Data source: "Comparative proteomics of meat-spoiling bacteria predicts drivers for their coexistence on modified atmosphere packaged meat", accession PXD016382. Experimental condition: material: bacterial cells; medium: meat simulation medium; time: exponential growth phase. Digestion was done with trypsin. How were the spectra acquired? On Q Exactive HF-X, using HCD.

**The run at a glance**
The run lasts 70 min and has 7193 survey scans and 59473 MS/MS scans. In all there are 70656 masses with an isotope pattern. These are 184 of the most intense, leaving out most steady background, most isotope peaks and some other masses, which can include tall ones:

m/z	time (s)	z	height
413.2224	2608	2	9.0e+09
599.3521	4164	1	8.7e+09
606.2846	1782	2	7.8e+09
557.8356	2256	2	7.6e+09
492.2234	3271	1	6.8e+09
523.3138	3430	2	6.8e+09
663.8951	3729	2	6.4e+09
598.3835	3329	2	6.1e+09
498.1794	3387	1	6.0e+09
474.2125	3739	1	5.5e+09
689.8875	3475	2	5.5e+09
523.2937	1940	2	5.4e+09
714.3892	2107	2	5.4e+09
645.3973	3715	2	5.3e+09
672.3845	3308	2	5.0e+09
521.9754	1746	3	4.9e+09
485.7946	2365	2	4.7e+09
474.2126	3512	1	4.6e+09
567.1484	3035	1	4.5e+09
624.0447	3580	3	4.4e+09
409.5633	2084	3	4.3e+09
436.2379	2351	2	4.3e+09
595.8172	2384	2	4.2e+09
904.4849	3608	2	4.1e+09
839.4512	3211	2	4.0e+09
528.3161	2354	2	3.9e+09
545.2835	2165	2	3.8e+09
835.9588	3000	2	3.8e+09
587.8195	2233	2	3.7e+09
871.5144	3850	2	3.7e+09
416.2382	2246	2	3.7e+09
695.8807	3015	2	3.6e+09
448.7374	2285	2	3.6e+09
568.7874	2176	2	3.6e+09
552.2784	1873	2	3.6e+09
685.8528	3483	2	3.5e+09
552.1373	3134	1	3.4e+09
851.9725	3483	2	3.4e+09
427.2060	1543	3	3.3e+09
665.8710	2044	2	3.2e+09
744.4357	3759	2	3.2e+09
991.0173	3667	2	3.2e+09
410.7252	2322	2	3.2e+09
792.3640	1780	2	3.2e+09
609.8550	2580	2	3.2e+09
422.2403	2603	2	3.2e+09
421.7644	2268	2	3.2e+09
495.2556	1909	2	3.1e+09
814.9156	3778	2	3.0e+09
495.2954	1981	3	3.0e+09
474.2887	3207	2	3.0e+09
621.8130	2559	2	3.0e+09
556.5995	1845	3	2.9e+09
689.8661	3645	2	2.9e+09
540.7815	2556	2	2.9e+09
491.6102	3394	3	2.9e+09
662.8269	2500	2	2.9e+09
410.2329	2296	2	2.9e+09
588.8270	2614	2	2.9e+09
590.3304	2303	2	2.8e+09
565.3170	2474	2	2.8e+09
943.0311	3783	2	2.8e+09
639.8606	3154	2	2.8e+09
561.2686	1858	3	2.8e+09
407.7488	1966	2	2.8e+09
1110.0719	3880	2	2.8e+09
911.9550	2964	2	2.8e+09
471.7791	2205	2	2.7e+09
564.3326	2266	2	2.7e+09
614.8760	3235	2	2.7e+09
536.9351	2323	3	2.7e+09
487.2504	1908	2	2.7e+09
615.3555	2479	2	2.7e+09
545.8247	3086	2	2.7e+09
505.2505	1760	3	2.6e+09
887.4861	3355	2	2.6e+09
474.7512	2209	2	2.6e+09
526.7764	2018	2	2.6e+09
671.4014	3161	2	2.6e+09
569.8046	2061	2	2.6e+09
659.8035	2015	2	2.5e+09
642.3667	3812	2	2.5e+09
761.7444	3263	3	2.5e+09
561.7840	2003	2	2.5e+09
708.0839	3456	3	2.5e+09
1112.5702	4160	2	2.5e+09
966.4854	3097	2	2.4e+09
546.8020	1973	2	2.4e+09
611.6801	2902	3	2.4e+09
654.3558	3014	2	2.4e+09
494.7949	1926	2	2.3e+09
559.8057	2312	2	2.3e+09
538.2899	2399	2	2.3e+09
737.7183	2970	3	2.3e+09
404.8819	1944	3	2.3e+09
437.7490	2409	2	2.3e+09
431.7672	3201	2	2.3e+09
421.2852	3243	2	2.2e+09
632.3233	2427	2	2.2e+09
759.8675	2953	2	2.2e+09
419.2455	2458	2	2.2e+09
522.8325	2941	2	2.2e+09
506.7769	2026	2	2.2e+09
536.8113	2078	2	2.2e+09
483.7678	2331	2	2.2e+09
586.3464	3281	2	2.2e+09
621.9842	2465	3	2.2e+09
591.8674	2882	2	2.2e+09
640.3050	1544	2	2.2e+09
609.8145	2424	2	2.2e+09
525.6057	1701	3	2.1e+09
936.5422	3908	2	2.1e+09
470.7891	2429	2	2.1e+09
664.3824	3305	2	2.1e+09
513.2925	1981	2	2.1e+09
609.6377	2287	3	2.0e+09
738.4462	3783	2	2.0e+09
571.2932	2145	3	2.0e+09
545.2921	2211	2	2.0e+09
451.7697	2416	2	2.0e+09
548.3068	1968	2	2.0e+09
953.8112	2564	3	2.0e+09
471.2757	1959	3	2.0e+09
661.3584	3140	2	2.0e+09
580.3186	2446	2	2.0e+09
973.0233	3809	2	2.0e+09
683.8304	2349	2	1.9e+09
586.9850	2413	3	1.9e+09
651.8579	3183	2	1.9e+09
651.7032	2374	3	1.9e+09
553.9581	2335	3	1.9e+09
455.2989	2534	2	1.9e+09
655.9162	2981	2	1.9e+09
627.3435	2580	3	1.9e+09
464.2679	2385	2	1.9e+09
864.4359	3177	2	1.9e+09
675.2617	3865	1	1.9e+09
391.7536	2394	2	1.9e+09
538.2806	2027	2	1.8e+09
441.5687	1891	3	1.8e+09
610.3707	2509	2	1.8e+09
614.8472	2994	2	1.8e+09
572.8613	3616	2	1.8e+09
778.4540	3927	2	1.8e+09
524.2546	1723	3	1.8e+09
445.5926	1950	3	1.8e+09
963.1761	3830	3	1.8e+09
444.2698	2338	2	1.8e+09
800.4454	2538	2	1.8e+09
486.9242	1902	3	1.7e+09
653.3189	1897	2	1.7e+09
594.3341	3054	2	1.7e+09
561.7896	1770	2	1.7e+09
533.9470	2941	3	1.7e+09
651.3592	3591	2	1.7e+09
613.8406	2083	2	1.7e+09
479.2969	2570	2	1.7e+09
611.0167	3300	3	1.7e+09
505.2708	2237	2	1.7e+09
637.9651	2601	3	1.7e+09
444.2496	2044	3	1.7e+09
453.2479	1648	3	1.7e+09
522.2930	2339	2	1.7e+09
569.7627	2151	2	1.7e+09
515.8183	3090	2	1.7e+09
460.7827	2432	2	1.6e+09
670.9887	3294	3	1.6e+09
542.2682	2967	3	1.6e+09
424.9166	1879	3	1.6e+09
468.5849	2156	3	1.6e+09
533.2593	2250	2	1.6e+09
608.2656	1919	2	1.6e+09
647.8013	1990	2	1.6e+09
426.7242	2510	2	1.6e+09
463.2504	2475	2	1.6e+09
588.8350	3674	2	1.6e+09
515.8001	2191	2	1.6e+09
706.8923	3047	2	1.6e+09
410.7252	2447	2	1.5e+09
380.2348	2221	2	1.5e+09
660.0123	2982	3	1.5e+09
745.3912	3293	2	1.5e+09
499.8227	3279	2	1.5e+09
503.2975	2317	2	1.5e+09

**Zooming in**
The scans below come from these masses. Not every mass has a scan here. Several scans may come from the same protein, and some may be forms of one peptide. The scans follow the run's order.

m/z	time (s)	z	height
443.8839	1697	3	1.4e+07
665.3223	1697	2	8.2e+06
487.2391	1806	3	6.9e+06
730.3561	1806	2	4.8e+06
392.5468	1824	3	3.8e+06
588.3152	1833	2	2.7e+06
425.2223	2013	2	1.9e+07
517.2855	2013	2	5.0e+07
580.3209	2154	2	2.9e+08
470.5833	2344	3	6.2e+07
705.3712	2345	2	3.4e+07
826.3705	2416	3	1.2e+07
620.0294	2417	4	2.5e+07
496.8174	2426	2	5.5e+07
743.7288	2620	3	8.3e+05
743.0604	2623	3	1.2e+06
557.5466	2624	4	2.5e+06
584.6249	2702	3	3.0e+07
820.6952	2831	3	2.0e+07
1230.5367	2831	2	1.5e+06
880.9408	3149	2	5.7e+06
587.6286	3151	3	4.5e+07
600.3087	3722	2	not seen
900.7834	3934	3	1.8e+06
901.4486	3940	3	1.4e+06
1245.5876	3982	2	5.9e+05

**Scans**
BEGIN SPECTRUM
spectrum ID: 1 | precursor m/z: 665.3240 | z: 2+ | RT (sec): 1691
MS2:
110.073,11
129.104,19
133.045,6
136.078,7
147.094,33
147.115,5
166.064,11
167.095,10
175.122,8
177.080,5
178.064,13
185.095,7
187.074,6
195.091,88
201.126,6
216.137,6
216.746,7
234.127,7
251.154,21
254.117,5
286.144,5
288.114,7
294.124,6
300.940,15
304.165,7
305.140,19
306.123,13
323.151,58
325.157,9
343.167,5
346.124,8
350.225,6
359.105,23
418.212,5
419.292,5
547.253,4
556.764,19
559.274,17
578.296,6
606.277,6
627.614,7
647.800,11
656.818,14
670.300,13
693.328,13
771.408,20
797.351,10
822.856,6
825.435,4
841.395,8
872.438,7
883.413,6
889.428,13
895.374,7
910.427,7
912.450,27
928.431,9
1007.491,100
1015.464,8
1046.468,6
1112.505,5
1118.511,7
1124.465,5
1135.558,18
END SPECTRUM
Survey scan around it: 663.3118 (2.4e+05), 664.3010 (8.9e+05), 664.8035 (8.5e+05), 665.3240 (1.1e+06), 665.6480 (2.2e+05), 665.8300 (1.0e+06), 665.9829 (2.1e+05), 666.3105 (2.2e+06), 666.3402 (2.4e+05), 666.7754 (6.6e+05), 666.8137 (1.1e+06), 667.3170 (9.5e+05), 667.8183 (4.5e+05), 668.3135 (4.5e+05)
Shortlist:
* GHQPLSYENER	99%
Matched peaks: {"175.122": "y1", "304.165": "y2", "418.212": "y3", "547.253": "y4", "797.351": "y6", "910.427": "y7", "1007.491": "y8", "1135.558": "y9", "195.091": "b2", "323.151": "b3", "1118.511": "y9-17", "559.274": "y9-18^2", "177.080": "b2-18", "305.140": "b3-18", "306.123": "b3-17", "167.095": "a2", "656.818": "parent-17^2", "201.126": "internal LS", "110.073": "imm(H)", "136.078": "imm(Y)"}

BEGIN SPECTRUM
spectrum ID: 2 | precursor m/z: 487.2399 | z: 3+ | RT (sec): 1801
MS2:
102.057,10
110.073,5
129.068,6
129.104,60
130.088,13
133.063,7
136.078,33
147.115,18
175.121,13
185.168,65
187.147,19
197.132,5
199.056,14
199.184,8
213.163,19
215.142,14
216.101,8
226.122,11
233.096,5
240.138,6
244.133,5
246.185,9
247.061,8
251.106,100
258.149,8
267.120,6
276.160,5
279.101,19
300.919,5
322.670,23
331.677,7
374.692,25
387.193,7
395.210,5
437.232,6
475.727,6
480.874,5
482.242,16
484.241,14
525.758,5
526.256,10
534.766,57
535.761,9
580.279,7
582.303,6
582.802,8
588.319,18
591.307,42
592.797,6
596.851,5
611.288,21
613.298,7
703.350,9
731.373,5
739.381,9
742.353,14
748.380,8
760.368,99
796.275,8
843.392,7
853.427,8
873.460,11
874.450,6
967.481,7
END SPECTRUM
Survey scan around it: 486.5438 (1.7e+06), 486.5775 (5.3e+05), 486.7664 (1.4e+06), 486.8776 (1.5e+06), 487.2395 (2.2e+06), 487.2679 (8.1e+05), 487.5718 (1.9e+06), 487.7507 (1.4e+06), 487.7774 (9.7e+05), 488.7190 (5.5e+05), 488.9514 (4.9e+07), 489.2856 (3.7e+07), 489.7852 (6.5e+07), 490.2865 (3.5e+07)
Shortlist:
* DYITNNKESGYR	99%
Matched peaks: {"175.121": "y1", "395.210": "y3", "482.242": "y4", "611.288": "y5", "739.381": "y6", "853.427": "y7", "967.481": "y8", "484.241": "y8^2", "534.766": "y9^2", "591.307": "y10^2", "279.101": "b2", "475.727": "y8-17^2", "525.758": "y9-18^2", "526.256": "y9-17^2", "582.303": "y10-18^2", "251.106": "a2", "102.057": "imm(E)", "136.078": "imm(Y)", "582.802": "y10-18^2 isotope"}

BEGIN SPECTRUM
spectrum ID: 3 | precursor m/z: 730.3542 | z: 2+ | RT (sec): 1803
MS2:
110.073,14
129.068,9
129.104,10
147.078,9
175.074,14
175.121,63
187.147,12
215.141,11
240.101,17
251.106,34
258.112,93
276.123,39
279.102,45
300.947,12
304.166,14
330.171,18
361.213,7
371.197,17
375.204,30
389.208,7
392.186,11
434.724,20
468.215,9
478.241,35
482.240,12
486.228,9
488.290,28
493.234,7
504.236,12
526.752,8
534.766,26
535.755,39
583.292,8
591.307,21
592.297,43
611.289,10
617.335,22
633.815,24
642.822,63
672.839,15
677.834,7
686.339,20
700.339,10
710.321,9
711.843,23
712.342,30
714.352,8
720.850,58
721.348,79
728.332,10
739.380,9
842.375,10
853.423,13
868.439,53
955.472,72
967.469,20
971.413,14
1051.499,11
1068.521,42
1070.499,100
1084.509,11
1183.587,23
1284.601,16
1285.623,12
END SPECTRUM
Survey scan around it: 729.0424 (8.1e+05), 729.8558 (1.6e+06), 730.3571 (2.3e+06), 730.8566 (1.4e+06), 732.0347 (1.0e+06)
Same neutral mass as scan 2, in a different charge state and at about the same time. Recurring here: scan 2's y1, y4, y5, y6, y7, y8, y9^2 and y10^2.
Shortlist:
* DYITNNKESGYR	99%
Matched peaks: {"175.121": "y1", "482.240": "y4", "611.289": "y5", "739.380": "y6", "853.423": "y7", "967.469": "y8", "1068.521": "y9", "534.766": "y9^2", "591.307": "y10^2", "672.839": "y11^2", "279.102": "b2", "392.186": "b3", "493.234": "b4", "1051.499": "y9-17", "251.106": "a2", "721.348": "parent-18^2"}

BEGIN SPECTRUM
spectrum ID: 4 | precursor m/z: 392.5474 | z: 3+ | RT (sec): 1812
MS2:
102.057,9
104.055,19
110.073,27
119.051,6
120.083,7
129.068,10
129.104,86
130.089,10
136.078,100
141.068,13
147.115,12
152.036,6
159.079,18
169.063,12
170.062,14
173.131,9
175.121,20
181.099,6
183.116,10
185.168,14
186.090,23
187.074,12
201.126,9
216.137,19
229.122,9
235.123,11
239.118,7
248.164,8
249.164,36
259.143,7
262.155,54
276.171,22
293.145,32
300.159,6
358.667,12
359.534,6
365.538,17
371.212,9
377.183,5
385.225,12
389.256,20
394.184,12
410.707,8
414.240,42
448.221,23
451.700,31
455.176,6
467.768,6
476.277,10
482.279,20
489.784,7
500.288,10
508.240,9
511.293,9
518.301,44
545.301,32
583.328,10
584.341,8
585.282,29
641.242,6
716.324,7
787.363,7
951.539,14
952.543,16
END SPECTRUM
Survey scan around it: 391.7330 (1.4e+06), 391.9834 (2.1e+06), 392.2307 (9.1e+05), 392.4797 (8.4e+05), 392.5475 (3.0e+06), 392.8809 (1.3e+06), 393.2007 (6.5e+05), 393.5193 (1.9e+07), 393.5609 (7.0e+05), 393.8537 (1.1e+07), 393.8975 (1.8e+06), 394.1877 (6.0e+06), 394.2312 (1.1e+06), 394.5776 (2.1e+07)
Shortlist:
* KLDGPM[+15.9949]EITR	99%
Matched peaks: {"175.121": "y1", "276.171": "y2", "389.256": "y3", "518.301": "y4", "414.240": "b4", "511.293": "b5", "259.143": "y2-17", "500.288": "y4-18", "371.212": "parent-64^3", "102.057": "imm(E)", "104.055": "imm(M)"}
Another precursor seems to contribute: GQVLSKPGTITPHTK, 4+, precursor 391.73. Ions: y1 147.115, b2 186.090, y2 248.164, y3 385.225, y4 482.279, y5 583.328, y9 951.539

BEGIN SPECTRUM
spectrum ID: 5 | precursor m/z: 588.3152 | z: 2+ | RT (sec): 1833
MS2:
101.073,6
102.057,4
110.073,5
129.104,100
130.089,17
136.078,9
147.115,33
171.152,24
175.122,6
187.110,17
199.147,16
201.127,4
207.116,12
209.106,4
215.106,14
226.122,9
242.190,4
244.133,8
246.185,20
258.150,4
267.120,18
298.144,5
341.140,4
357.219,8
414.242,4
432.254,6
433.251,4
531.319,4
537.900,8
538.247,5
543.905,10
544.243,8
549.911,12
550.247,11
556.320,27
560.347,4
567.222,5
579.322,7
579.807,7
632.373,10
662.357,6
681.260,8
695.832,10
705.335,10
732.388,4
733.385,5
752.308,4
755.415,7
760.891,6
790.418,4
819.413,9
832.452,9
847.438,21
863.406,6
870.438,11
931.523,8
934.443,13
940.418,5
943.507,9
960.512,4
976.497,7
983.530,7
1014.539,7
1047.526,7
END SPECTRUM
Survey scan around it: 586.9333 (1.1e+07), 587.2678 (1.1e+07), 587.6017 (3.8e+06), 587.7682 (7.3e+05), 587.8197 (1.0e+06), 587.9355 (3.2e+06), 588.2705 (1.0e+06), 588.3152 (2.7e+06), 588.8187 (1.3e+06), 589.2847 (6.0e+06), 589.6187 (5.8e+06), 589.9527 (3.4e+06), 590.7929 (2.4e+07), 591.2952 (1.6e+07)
Shortlist:
* KLDGPM[+15.9949]EITR	90%
Matched peaks: {"175.122": "y1", "819.413": "y7", "934.443": "y8", "1047.526": "y9", "242.190": "b2", "357.219": "b3", "414.242": "b4", "755.415": "y7-64", "983.530": "y9-64", "556.320": "parent-64^2", "579.807": "parent-17^2", "102.057": "imm(E)"}
Another precursor seems to contribute: DVIGQAQTGTGK, 2+, precursor 587.81. Ions: y1 147.115, b2 215.106, y7 662.357, y8 790.418, y9 847.438, b9 870.438

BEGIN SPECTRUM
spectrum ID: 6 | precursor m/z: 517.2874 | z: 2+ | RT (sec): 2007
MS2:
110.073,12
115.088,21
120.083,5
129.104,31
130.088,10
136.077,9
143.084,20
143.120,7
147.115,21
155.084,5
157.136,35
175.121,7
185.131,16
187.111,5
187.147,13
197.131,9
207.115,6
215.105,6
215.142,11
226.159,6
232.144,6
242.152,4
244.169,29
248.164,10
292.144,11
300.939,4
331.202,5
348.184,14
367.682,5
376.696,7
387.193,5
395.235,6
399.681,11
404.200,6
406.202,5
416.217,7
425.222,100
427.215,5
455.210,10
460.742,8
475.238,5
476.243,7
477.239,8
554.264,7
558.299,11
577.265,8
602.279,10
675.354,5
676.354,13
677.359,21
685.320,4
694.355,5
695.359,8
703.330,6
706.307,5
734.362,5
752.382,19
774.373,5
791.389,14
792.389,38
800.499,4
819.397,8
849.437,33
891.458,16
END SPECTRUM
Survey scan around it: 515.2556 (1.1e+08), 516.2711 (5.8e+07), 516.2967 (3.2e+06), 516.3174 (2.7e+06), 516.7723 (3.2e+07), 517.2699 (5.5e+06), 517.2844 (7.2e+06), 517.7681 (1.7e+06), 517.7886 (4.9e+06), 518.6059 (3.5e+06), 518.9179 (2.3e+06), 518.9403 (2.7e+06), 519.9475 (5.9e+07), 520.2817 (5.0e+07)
Shortlist:
* LAPGHYFTK	90%
Matched peaks: {"147.115": "y1", "248.164": "y2", "395.235": "y3", "558.299": "y4", "695.359": "y5", "348.184": "y5^2", "752.382": "y6", "376.696": "y6^2", "849.437": "y7", "425.222": "y7^2", "460.742": "y8^2", "185.131": "b2", "129.104": "y1-18", "130.088": "y1-17", "416.217": "y7-18^2", "157.136": "a2", "155.084": "internal PG", "292.144": "internal PGH", "455.210": "internal PGHY", "602.279": "internal PGHYF", "703.330": "internal PGHYFT", "110.073": "imm(H)", "120.083": "imm(F)", "136.077": "imm(Y)"}
Another precursor seems to contribute: AAVDSLAC[+57.0215]PK, 2+, precursor 516.27. Ions: b2 143.084, b3 242.152, y2 244.169, y3 404.200, y4 475.238, y6 675.354

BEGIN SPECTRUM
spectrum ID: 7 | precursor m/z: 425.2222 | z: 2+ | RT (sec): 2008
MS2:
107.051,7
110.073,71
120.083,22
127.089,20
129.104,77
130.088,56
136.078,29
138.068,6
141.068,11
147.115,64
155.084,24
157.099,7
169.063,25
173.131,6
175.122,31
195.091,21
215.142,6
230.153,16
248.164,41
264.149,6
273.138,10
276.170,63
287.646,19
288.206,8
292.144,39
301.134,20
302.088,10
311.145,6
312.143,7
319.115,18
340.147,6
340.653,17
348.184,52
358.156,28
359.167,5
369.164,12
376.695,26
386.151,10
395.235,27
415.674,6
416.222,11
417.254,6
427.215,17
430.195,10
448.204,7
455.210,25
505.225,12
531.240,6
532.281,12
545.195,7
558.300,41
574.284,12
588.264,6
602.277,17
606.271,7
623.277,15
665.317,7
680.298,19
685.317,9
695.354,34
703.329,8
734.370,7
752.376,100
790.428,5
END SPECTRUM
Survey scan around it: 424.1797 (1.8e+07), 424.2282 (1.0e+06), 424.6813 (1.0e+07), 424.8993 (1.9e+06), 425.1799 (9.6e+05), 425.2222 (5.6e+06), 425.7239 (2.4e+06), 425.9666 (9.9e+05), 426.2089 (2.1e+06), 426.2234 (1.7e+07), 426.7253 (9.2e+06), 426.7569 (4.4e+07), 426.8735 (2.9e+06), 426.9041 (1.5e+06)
Relative to scan 6, this peptide measures about 184.13 Da lighter. The two peak together, so the shorter may have broken off the longer in the ion source. Recurring here: that scan's y1, y2, y3, y4, y5, y5^2, y6 and y6^2.
Shortlist:
* PGHYFTK	99%
Matched peaks: {"147.115": "y1", "248.164": "y2", "395.235": "y3", "558.300": "y4", "695.354": "y5", "348.184": "y5^2", "752.376": "y6", "376.695": "y6^2", "155.084": "b2", "292.144": "b3", "455.210": "b4", "602.277": "b5", "703.329": "b6", "129.104": "y1-18", "130.088": "y1-17", "230.153": "y2-18", "734.370": "y6-18", "685.317": "b6-18", "127.089": "a2", "264.149": "a3", "427.215": "a4", "574.284": "a5", "195.091": "internal GH", "273.138": "internal HY-28", "301.134": "internal HY", "311.145": "internal YF", "358.156": "internal GHY", "448.204": "internal HYF", "505.225": "internal GHYF", "110.073": "imm(H)", "120.083": "imm(F)", "136.078": "imm(Y)"}

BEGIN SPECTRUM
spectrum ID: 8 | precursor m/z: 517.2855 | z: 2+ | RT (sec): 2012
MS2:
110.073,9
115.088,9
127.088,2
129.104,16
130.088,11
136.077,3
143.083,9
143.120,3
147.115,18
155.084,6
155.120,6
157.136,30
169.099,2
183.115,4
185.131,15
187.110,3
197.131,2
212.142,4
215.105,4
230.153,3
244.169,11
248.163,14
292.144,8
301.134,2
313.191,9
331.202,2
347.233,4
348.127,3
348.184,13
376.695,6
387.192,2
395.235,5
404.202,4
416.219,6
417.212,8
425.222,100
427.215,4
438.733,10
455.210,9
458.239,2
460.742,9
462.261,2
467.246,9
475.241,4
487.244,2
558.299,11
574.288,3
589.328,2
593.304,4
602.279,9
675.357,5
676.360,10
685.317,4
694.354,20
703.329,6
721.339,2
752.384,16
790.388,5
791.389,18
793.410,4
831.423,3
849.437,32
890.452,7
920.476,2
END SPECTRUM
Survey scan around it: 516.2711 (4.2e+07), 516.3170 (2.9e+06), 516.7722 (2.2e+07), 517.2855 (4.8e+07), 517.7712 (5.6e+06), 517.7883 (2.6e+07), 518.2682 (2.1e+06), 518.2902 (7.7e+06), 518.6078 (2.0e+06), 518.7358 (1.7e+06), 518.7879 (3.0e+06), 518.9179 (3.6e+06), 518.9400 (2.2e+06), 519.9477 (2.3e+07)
Same precursor as scan 6 and at about the same time. The peaks in common include scan 6's y3, y4, y5^2, y6, y6^2, y7, y7^2 and y8^2.
Shortlist:
* LAPGHYFTK	99%
Matched peaks: {"147.115": "y1", "248.163": "y2", "395.235": "y3", "558.299": "y4", "348.184": "y5^2", "752.384": "y6", "376.695": "y6^2", "849.437": "y7", "425.222": "y7^2", "920.476": "y8", "460.742": "y8^2", "185.131": "b2", "129.104": "y1-18", "130.088": "y1-17", "230.153": "y2-18", "831.423": "y7-18", "416.219": "y7-18^2", "157.136": "a2", "127.088": "internal PG-28", "155.084": "internal PG", "169.099": "internal AP", "292.144": "internal PGH", "301.134": "internal HY", "455.210": "internal PGHY", "602.279": "internal PGHYF", "703.329": "internal PGHYFT", "110.073": "imm(H)", "136.077": "imm(Y)"}
Another precursor seems to contribute: AAVDSLAC[+57.0215]PK, 2+, precursor 516.27. Ions: b2 143.083, y2 244.169, y3 404.202, y4 475.241, y6 675.357, y7 790.388

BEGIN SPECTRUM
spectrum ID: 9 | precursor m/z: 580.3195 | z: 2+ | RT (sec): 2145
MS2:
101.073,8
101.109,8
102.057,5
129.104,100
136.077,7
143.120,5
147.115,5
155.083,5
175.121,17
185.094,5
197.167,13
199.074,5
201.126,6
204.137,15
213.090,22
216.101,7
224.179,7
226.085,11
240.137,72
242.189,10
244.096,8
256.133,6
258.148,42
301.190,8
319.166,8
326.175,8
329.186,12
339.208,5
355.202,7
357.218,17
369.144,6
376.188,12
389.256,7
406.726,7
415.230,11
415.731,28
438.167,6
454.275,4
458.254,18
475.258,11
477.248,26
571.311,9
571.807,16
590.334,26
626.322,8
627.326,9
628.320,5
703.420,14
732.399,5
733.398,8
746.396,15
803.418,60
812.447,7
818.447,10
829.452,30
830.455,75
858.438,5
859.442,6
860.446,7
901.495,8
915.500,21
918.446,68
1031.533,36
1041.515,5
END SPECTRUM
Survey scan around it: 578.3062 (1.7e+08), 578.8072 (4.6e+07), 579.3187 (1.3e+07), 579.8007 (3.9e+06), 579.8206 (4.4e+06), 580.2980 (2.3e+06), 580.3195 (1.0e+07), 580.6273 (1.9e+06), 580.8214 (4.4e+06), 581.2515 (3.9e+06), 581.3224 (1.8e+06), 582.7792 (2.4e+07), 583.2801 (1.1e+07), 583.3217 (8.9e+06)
Against scan 5, the neutral mass is about 15.99 Da lighter. Shared peaks include scan 5's b2, b3 and y1. Moved by the same mass: that scan's y7 to 803.418, y8 to 918.446, y9 to 1031.533.
Shortlist:
* KLDGPMEITR	99%
Matched peaks: {"175.121": "y1", "389.256": "y3", "746.396": "y6", "803.418": "y7", "918.446": "y8", "1031.533": "y9", "242.189": "b2", "357.218": "b3", "224.179": "b2-18", "339.208": "b3-18", "101.109": "a1", "571.311": "parent-18^2", "571.807": "parent-17^2", "102.057": "imm(E)"}
Another precursor seems to contribute: GSLAPGTVVGDGK, 2+, precursor 579.32. Ions: y1 147.115, y2 204.137, b3 258.148, y3 319.166, b4 329.186, y4 376.188, y5 475.258, y8 732.399, y9 829.452

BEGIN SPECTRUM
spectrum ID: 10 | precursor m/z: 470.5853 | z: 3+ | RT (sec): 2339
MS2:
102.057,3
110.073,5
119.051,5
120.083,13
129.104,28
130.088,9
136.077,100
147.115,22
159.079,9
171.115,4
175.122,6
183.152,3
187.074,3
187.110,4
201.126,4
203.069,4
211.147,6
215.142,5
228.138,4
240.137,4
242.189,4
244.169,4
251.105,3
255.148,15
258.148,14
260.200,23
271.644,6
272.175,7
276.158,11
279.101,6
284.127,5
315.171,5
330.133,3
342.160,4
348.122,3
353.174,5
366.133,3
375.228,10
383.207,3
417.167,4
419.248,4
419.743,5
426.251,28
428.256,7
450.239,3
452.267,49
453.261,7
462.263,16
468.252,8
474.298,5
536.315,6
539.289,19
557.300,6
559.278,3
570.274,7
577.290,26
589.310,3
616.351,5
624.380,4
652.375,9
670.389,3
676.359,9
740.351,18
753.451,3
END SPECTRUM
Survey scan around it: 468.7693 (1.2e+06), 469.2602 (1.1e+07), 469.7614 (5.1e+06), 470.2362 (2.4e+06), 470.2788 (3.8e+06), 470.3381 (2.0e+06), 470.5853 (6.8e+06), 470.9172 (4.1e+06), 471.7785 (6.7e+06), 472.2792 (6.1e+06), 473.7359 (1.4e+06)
Shortlist:
* EIKDALYDSVEK	99%
Matched peaks: {"147.115": "y1", "276.158": "y2", "375.228": "y3", "462.263": "y4", "577.290": "y5", "740.351": "y6", "557.300": "b5", "670.389": "b6", "129.104": "y1-18", "130.088": "y1-17", "258.148": "y2-18", "559.278": "y5-18", "468.252": "b4-18", "539.289": "b5-18", "652.375": "b6-18", "102.057": "a1", "215.142": "a2", "159.079": "internal DA-28", "187.074": "internal DA", "187.110": "internal SV", "203.069": "internal DS", "242.189": "internal IK", "251.105": "internal YD-28", "279.101": "internal YD", "315.171": "internal KDA", "348.122": "internal YDS-18", "366.133": "internal YDS", "428.256": "internal IKDA", "136.077": "imm(Y)"}
Another precursor seems to contribute: FGHEVYSDVDLK, 3+, precursor 470.24. Ions: y2 260.200, b3 342.160, y4 474.298, b5 570.274, y6 676.359

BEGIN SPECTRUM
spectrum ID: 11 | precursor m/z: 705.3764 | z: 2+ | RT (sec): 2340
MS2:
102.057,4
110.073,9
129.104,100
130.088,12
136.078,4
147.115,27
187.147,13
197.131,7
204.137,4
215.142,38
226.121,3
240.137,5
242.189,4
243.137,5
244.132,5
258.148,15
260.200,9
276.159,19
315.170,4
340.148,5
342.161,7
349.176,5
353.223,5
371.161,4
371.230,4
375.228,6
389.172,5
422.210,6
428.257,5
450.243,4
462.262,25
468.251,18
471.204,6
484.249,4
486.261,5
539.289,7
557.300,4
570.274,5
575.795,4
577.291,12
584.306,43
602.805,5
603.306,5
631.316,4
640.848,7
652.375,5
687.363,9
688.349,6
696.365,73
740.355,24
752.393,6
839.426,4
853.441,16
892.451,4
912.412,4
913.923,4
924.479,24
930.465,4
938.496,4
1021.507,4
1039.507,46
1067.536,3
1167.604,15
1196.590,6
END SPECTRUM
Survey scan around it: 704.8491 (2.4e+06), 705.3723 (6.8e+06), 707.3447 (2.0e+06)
Same neutral mass as scan 10, in a different charge state and at about the same time. Recurring here: that scan's b5, y1, y2, y3, y4, y5 and y6.
Shortlist:
* EIKDALYDSVEK	90%
Matched peaks: {"147.115": "y1", "276.159": "y2", "375.228": "y3", "462.262": "y4", "577.291": "y5", "740.355": "y6", "853.441": "y7", "924.479": "y8", "1039.507": "y9", "1167.604": "y10", "584.306": "y10^2", "640.848": "y11^2", "243.137": "b2", "371.230": "b3", "486.261": "b4", "557.300": "b5", "129.104": "y1-18", "130.088": "y1-17", "258.148": "y2-18", "575.795": "y10-17^2", "353.223": "b3-18", "468.251": "b4-18", "539.289": "b5-18", "652.375": "b6-18", "930.465": "b8-18", "102.057": "a1", "215.142": "a2", "696.365": "parent-18^2", "242.189": "internal IK", "244.132": "internal KD", "315.170": "internal KDA", "428.257": "internal IKDA", "136.078": "imm(Y)"}

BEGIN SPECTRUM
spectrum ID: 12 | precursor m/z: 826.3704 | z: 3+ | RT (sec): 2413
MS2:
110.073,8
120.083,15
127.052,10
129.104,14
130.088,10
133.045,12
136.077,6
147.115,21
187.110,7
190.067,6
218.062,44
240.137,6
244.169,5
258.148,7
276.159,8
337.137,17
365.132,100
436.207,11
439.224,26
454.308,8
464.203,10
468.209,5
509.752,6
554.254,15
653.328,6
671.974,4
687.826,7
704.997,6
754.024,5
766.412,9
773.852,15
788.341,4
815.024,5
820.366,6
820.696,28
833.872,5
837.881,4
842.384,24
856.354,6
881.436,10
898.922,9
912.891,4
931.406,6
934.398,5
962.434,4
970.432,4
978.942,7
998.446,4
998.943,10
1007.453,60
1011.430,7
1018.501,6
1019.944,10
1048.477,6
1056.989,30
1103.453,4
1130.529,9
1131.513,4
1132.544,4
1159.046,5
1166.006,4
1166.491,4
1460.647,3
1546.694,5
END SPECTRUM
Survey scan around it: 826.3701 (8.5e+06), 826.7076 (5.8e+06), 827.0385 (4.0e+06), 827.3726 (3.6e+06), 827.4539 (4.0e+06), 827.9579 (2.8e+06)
Shortlist:
* C[+57.0215]GFVGC[+57.0215]IHGDNQNHDLVDYEK	99%
Matched peaks: {"147.115": "y1", "276.159": "y2", "439.224": "y3", "554.254": "y4", "653.328": "y5", "766.412": "y6", "881.436": "y7", "1018.501": "y8", "509.752": "y8^2", "1132.544": "y9", "687.826": "y11^2", "1546.694": "y13", "773.852": "y13^2", "842.384": "y14^2", "898.922": "y15^2", "978.942": "y16^2", "1007.453": "y17^2", "1056.989": "y18^2", "704.997": "y18^3", "1130.529": "y19^2", "218.062": "b2", "365.132": "b3", "464.203": "b4", "931.406": "b8", "1103.453": "b10", "856.354": "b15^2", "912.891": "b16^2", "962.434": "b17^2", "1019.944": "b18^2", "1166.006": "b20^2", "129.104": "y1-18", "130.088": "y1-17", "258.148": "y2-18", "833.872": "y14-17^2", "970.432": "y16-17^2", "998.446": "y17-18^2", "998.943": "y17-17^2", "1048.477": "y18-17^2", "1011.430": "b18-17^2", "133.045": "a1", "190.067": "a2", "337.137": "a3", "436.207": "a4", "820.366": "parent-18^3", "820.696": "parent-17^3", "468.209": "internal GC[+57.0215]IH", "110.073": "imm(H)", "120.083": "imm(F)", "136.077": "imm(Y)"}

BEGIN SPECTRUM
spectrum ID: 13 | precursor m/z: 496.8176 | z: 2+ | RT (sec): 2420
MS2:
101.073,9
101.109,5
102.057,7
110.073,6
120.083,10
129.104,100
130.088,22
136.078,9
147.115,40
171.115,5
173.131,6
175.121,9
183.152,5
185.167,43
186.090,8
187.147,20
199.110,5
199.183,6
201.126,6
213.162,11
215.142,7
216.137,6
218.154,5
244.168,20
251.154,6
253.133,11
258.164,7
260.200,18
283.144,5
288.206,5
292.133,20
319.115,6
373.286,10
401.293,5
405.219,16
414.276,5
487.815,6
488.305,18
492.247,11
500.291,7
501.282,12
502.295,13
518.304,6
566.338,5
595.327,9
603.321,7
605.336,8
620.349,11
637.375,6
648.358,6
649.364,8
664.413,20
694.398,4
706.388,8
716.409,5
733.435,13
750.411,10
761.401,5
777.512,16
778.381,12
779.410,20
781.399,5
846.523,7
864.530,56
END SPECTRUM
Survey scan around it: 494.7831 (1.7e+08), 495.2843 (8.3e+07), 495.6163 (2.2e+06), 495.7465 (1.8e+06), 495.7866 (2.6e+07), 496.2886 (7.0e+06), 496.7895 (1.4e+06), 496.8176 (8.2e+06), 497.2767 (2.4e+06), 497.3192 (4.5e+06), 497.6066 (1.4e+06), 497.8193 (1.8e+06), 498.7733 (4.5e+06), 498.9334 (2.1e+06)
Shortlist:
* KSIYQILK	99%
Matched peaks: {"147.115": "y1", "260.200": "y2", "373.286": "y3", "664.413": "y5", "864.530": "y7", "216.137": "b2", "620.349": "b5", "733.435": "b6", "846.523": "b7", "129.104": "y1-18", "130.088": "y1-17", "199.110": "b2-17", "603.321": "b5-17", "716.409": "b6-17", "101.109": "a1", "487.815": "parent-18^2", "488.305": "parent-17^2", "405.219": "internal IYQ", "518.304": "internal IYQI", "101.073": "imm(Q)", "136.078": "imm(Y)"}

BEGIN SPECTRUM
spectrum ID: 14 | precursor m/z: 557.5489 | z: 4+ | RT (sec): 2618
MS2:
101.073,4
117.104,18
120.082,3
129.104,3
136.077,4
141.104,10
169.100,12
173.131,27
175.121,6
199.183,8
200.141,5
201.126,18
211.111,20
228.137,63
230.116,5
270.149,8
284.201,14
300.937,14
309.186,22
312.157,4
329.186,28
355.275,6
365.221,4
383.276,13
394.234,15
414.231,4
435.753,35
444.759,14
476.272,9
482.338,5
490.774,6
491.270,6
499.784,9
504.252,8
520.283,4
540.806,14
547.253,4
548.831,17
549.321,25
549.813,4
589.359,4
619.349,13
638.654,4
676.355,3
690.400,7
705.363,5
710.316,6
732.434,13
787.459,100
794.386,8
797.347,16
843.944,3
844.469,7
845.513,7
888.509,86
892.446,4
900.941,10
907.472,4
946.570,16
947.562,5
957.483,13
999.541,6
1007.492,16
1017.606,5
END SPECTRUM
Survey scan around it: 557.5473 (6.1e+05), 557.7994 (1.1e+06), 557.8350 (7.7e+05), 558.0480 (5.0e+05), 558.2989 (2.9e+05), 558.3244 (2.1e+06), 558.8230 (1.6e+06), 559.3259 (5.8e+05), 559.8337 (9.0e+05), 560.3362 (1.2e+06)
Relative to scan 1, the neutral mass is about 897.53 Da heavier. Recurring here: that scan's y1, y4, y6 and y8.
Shortlist:
* LSIIDVEKGHQPLSYENER	99%
Matched peaks: {"175.121": "y1", "547.253": "y4", "710.316": "y5", "797.347": "y6", "1007.492": "y8", "504.252": "y8^2", "900.941": "y15^2", "957.483": "y16^2", "638.654": "y16^3", "676.355": "y17^3", "705.363": "y18^3", "201.126": "b2", "173.131": "a2", "101.073": "imm(Q)", "136.077": "imm(Y)"}
Another precursor seems to contribute: VQTPTLAMVR, 2+, precursor 558.32. Ions: b2 228.137, b3 329.186, y4 476.272, y5 589.359, y6 690.400, y7 787.459, y8 888.509

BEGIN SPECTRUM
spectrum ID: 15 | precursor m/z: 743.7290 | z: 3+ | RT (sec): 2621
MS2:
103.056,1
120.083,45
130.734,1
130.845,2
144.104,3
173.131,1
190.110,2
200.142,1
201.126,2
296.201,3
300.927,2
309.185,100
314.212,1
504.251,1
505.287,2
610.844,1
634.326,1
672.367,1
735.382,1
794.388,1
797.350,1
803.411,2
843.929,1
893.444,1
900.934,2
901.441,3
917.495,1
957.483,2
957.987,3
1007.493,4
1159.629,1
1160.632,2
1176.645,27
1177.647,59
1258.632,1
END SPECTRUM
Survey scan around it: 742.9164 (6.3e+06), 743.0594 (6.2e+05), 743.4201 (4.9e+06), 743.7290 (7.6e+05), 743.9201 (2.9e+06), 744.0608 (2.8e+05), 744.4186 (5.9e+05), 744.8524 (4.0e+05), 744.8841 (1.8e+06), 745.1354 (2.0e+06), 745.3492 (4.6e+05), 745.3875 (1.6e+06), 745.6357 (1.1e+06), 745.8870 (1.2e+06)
Shortlist:
* LSIIDVEKGHQPLSYENER as its M+2 isotope	90%
Matched peaks: {"797.350": "y6", "1007.493": "y8", "504.251": "y8^2", "900.934": "y15^2", "957.483": "y16^2", "201.126": "b2", "314.212": "b3", "610.844": "b11^2", "296.201": "b3-18", "173.131": "a2", "901.441": "y15^2 isotope", "957.987": "y16^2 isotope"}

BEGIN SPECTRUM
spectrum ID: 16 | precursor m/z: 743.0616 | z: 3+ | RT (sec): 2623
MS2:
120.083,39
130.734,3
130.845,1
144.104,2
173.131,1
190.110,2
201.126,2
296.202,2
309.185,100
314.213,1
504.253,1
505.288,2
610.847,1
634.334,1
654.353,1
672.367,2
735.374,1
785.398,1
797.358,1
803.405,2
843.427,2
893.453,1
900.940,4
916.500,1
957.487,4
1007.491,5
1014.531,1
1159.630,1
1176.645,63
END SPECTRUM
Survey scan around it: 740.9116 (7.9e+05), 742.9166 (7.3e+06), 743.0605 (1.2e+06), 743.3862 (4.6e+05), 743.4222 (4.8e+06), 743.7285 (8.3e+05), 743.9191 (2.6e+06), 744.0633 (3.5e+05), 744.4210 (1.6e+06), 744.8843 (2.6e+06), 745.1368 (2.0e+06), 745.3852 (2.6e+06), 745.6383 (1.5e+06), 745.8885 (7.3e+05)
Same neutral mass as scan 14, in a different charge state and at about the same time. Shared peaks include that scan's b2, y6, y8, y8^2, y15^2 and y16^2.
Shortlist:
* LSIIDVEKGHQPLSYENER	90%
Matched peaks: {"797.358": "y6", "1007.491": "y8", "504.253": "y8^2", "843.427": "y14^2", "900.940": "y15^2", "957.487": "y16^2", "201.126": "b2", "314.213": "b3", "610.847": "b11^2", "296.202": "b3-18", "173.131": "a2"}

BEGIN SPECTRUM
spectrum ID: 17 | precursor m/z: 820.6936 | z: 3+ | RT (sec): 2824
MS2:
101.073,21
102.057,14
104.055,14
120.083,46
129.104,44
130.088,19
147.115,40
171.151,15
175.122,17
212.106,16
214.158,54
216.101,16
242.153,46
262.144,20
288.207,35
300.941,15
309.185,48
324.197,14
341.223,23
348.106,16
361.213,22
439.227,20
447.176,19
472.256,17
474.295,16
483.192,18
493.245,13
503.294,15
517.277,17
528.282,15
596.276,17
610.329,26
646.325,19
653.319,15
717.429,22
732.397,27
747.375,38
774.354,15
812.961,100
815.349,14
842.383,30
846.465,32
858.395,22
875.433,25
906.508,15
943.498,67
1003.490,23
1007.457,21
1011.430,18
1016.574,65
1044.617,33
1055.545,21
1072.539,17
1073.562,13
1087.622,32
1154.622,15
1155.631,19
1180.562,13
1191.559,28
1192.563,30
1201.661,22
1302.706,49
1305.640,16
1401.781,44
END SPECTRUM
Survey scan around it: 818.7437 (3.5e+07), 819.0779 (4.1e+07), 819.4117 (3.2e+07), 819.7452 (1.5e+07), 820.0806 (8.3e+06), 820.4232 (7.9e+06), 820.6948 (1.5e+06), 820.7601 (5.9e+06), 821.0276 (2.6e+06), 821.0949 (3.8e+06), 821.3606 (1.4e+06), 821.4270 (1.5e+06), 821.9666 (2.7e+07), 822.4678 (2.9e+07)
Shortlist:
* C[+39.9949]GFVGC[+57.0215]IHGDNQNHDLVDYEK	40%
Matched peaks: {"147.115": "y1", "439.227": "y3", "653.319": "y5", "842.383": "y14^2", "1007.457": "y17^2", "348.106": "b3", "447.176": "b4", "1011.430": "b18^2", "129.104": "y1-18", "130.088": "y1-17", "101.073": "imm(Q)", "102.057": "imm(E)", "120.083": "imm(F)"}

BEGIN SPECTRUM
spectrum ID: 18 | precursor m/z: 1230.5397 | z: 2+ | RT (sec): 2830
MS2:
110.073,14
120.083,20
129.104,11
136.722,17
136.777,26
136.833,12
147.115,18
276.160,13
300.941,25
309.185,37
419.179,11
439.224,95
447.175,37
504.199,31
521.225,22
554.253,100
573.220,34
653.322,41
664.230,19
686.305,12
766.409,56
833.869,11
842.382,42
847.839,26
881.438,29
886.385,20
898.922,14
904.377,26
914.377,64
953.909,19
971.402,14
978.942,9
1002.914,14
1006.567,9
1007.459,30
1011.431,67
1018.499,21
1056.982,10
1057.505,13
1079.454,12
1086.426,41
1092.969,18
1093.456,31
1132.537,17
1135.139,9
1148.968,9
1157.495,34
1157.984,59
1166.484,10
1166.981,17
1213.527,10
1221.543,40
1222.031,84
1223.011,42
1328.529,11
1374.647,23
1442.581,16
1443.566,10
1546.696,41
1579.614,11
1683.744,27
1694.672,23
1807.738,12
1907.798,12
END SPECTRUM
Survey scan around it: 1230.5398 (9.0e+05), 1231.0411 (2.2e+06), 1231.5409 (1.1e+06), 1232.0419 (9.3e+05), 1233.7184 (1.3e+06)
Against scan 12, this peptide measures about 17.02 Da lighter. Shared peaks include scan 12's y8, y9, y13, y14^2, y15^2, y16^2, y17^2 and y18^2. Shifted by that mass, divided by the ion's charge: that scan's b4 to 447.175, b8 to 914.377, b10 to 1086.426, b15^2 to 847.839, b16^2 to 904.377.
Shortlist:
* C[+39.9949]GFVGC[+57.0215]IHGDNQNHDLVDYEK	70%
Matched peaks: {"147.115": "y1", "276.160": "y2", "439.224": "y3", "554.253": "y4", "653.322": "y5", "766.409": "y6", "881.438": "y7", "1018.499": "y8", "1132.537": "y9", "1374.647": "y11", "1546.696": "y13", "1683.744": "y14", "842.382": "y14^2", "898.922": "y15^2", "978.942": "y16^2", "1007.459": "y17^2", "1056.982": "y18^2", "447.175": "b4", "504.199": "b5", "664.230": "b6", "914.377": "b8", "971.402": "b9", "1086.426": "b10", "1328.529": "b12", "1442.581": "b13", "1694.672": "b15", "847.839": "b15^2", "1807.738": "b16", "904.377": "b16^2", "953.909": "b17^2", "1011.431": "b18^2", "1092.969": "b19^2", "1157.495": "b20^2", "129.104": "y1-18", "833.869": "y14-17^2", "1002.914": "b18-17^2", "1148.968": "b20-17^2", "419.179": "a4", "886.385": "a8", "1221.543": "parent-18^2", "1222.031": "parent-17^2", "110.073": "imm(H)", "120.083": "imm(F)"}

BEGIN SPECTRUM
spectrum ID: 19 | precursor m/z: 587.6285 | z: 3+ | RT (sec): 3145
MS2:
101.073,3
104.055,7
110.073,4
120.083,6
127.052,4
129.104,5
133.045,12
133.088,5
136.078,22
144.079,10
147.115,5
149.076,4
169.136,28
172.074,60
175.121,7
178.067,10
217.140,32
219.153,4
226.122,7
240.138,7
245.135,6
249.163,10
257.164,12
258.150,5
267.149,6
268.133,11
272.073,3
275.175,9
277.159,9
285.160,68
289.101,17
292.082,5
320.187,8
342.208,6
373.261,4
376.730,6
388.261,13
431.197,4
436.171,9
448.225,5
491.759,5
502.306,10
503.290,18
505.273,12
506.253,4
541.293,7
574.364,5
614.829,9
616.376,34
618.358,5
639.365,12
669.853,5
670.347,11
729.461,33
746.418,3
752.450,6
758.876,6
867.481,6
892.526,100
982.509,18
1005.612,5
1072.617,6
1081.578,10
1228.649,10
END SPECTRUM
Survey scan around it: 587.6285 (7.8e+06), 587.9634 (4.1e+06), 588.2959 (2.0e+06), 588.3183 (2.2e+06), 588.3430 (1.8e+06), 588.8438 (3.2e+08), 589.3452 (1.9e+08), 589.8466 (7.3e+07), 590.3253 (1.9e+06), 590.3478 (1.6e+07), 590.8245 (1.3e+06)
Shortlist:
* IMC[+57.0215]QFVDDIHEVVR	99%
Matched peaks: {"175.121": "y1", "373.261": "y3", "502.306": "y4", "639.365": "y5", "320.187": "y5^2", "752.450": "y6", "376.730": "y6^2", "867.481": "y7", "982.509": "y8", "491.759": "y8^2", "1081.578": "y9", "541.293": "y9^2", "1228.649": "y10", "614.829": "y10^2", "758.876": "y12^2", "506.253": "y12^3", "245.135": "b2", "257.164": "y2-17", "669.853": "y11-18^2", "670.347": "y11-17^2", "217.140": "a2", "436.171": "internal C[+57.0215]QF", "101.073": "imm(Q)", "104.055": "imm(M)", "110.073": "imm(H)", "120.083": "imm(F)", "133.045": "imm(C(cam))"}

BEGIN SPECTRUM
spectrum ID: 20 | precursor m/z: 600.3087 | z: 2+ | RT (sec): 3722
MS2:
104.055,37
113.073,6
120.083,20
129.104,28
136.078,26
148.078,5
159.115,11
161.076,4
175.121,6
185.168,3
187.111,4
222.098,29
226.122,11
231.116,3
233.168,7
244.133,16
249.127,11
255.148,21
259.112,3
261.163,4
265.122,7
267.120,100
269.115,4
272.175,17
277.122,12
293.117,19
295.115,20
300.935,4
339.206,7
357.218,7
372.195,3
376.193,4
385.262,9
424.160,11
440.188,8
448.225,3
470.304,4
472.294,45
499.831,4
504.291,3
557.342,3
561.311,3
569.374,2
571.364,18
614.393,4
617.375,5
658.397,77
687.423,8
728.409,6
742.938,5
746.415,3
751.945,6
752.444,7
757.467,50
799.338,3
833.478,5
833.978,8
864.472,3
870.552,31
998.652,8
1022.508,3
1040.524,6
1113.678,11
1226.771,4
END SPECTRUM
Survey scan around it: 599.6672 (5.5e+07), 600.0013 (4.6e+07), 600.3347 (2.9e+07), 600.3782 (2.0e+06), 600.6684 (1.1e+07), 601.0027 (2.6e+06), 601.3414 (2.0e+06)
Shortlist:
* GMFGFVIWDK	90%
Matched peaks: {"448.225": "y3", "561.311": "y4", "864.472": "y7", "244.133": "y2-18", "161.076": "a2", "104.055": "imm(M)", "120.083": "imm(F)"}

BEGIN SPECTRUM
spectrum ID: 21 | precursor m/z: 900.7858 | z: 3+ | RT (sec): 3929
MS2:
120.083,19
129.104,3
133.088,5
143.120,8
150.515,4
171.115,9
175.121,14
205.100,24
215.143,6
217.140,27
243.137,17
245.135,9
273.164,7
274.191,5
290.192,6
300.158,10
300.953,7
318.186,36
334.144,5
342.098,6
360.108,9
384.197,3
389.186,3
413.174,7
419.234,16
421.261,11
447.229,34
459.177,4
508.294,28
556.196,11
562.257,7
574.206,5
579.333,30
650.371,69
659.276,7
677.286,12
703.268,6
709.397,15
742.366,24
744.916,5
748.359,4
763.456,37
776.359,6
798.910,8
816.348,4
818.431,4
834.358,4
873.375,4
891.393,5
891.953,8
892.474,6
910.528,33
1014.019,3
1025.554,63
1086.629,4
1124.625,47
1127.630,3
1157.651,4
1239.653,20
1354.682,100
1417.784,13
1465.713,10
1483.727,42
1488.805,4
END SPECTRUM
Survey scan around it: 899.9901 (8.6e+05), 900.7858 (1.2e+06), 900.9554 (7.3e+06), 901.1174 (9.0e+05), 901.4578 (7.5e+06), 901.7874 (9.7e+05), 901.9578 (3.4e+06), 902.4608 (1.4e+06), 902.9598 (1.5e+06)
Shortlist:
* MIENWDEFFAPYQQAVDELKVK	90%
Matched peaks: {"1157.651": "y10", "579.333": "y10^2", "1417.784": "y12", "709.397": "y12^2", "1488.805": "y13", "744.916": "y13^2", "818.431": "y14^2", "1014.019": "y17^2", "245.135": "b2", "129.104": "y1-18", "217.140": "a2", "120.083": "imm(F)"}

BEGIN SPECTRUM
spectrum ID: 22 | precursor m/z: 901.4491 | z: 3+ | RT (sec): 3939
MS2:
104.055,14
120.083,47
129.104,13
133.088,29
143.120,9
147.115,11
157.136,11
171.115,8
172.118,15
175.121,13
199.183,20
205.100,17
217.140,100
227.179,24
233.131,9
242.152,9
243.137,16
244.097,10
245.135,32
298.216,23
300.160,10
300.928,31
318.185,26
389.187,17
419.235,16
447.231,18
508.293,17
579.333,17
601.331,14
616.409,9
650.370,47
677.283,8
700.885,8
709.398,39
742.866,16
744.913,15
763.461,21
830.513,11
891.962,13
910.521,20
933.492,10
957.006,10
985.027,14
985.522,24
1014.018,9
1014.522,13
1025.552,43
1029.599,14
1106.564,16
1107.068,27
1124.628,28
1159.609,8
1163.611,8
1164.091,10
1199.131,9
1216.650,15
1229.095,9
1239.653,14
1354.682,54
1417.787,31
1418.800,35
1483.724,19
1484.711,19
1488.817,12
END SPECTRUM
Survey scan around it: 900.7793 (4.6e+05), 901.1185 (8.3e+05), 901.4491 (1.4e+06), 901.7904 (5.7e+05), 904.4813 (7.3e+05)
Shortlist:
* MIEN[+0.9840]WDEFFAPYQQAVDELKVK as its M+1 isotope	65%
* MIENWDEFFAPYQQAVDELKVK as its M+2 isotope	25%
Matched peaks (top candidate): {"147.115": "y1", "616.409": "y5", "830.513": "y7", "1029.599": "y9", "579.333": "y10^2", "1417.787": "y12", "709.398": "y12^2", "1488.817": "y13", "744.913": "y13^2", "1014.018": "y17^2", "1107.068": "y18^2", "1229.095": "y20^2", "245.135": "b2", "129.104": "y1-18", "700.885": "y12-17^2", "217.140": "a2", "389.187": "internal PYQ", "104.055": "imm(M)", "120.083": "imm(F)", "1014.522": "y17^2 isotope", "1418.800": "y12 isotope"}

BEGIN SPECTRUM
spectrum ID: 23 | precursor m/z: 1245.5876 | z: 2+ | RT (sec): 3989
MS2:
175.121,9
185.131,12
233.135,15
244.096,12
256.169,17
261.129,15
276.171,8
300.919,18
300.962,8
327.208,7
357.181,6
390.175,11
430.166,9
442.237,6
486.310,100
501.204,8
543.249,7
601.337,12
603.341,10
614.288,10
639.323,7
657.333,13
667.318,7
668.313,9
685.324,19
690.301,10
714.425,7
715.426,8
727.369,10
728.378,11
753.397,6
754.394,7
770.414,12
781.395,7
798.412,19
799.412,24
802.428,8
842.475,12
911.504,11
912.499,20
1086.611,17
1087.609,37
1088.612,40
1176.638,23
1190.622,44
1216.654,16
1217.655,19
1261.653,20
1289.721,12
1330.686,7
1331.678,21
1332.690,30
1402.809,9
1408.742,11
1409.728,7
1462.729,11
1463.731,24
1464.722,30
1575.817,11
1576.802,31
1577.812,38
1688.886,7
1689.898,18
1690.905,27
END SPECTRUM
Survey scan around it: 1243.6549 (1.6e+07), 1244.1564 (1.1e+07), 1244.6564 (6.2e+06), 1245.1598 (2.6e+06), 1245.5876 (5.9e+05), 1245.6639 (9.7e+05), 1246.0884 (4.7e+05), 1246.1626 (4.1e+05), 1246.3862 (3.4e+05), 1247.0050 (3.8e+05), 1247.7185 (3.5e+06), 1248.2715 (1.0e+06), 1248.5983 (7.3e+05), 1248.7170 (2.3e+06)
Shortlist:
* M[+15.9949]IENWDEFFAPYQQAVDELK as its M+1 isotope	85%
Matched peaks: {"603.341": "y5", "802.428": "y7", "1190.622": "y10", "1261.653": "y11", "1408.742": "y12", "261.129": "b2", "390.175": "b3", "690.301": "b5", "912.499": "y8-18", "233.135": "a2"}

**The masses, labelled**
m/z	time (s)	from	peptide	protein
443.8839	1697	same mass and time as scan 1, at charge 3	GHQPLSYENER	asnB
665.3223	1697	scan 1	GHQPLSYENER	asnB
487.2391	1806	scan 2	DYITNNKESGYR	GTP pyrophosphokinase family protein (A0AAW8RCP6)
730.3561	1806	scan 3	DYITNNKESGYR	GTP pyrophosphokinase family protein (A0AAW8RCP6)
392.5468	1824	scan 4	KLDGPM[+15.9949]EITR	asnB
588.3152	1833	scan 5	KLDGPM[+15.9949]EITR	asnB
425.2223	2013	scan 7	PGHYFTK	asnB
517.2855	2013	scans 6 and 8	LAPGHYFTK	asnB
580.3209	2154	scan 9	KLDGPMEITR	asnB
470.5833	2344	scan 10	EIKDALYDSVEK	asnB
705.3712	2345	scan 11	EIKDALYDSVEK	asnB
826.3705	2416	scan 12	C[+57.0215]GFVGC[+57.0215]IHGDNQNHDLVDYEK	asnB
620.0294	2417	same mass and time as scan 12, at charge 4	C[+57.0215]GFVGC[+57.0215]IHGDNQNHDLVDYEK	asnB
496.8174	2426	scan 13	KSIYQILK	asnB
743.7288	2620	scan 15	LSIIDVEKGHQPLSYENER as its M+2 isotope	asnB
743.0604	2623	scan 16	LSIIDVEKGHQPLSYENER	asnB
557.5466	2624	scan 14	LSIIDVEKGHQPLSYENER	asnB
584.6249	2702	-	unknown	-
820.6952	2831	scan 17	C[+39.9949]GFVGC[+57.0215]IHGDNQNHDLVDYEK (only a guess)	asnB, if the peptide is right
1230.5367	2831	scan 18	C[+39.9949]GFVGC[+57.0215]IHGDNQNHDLVDYEK (uncertain)	asnB, if the peptide is right
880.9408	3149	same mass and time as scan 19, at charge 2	IMC[+57.0215]QFVDDIHEVVR	GTP pyrophosphokinase family protein (A0AAW8RCP6)
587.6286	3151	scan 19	IMC[+57.0215]QFVDDIHEVVR	GTP pyrophosphokinase family protein (A0AAW8RCP6)
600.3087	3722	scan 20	GMFGFVIWDK	asnB
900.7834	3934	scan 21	MIENWDEFFAPYQQAVDELKVK	GTP pyrophosphokinase family protein (A0AAW8RCP6)
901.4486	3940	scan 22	MIEN[+0.9840]WDEFFAPYQQAVDELKVK as its M+1 isotope (uncertain)	GTP pyrophosphokinase family protein (A0AAW8RCP6)
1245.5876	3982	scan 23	M[+15.9949]IENWDEFFAPYQQAVDELK as its M+1 isotope	GTP pyrophosphokinase family protein (A0AAW8RCP6)

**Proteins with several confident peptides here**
- Scans 1, 4, 5, 6, 7, 8, 9, 10, 11, 12, 13, 14, 15, 16 and 20: 9 peptides of asparagine synthase (glutamine-hydrolyzing) (asnB, A0AAW8RFJ6). These scans cover residues 2-22, 54-72, 124-133, 166-173, 204-222 and 241-252 of its 625 residues. Scans 17 and 18 may belong here too.
- Scans 2, 3, 19, 21, 22 and 23: 4 peptides of GTP pyrophosphokinase family protein (MX635_13590, A0AAW8RCP6). These scans cover residues 1-22, 78-91 and 106-117 of its 214 residues.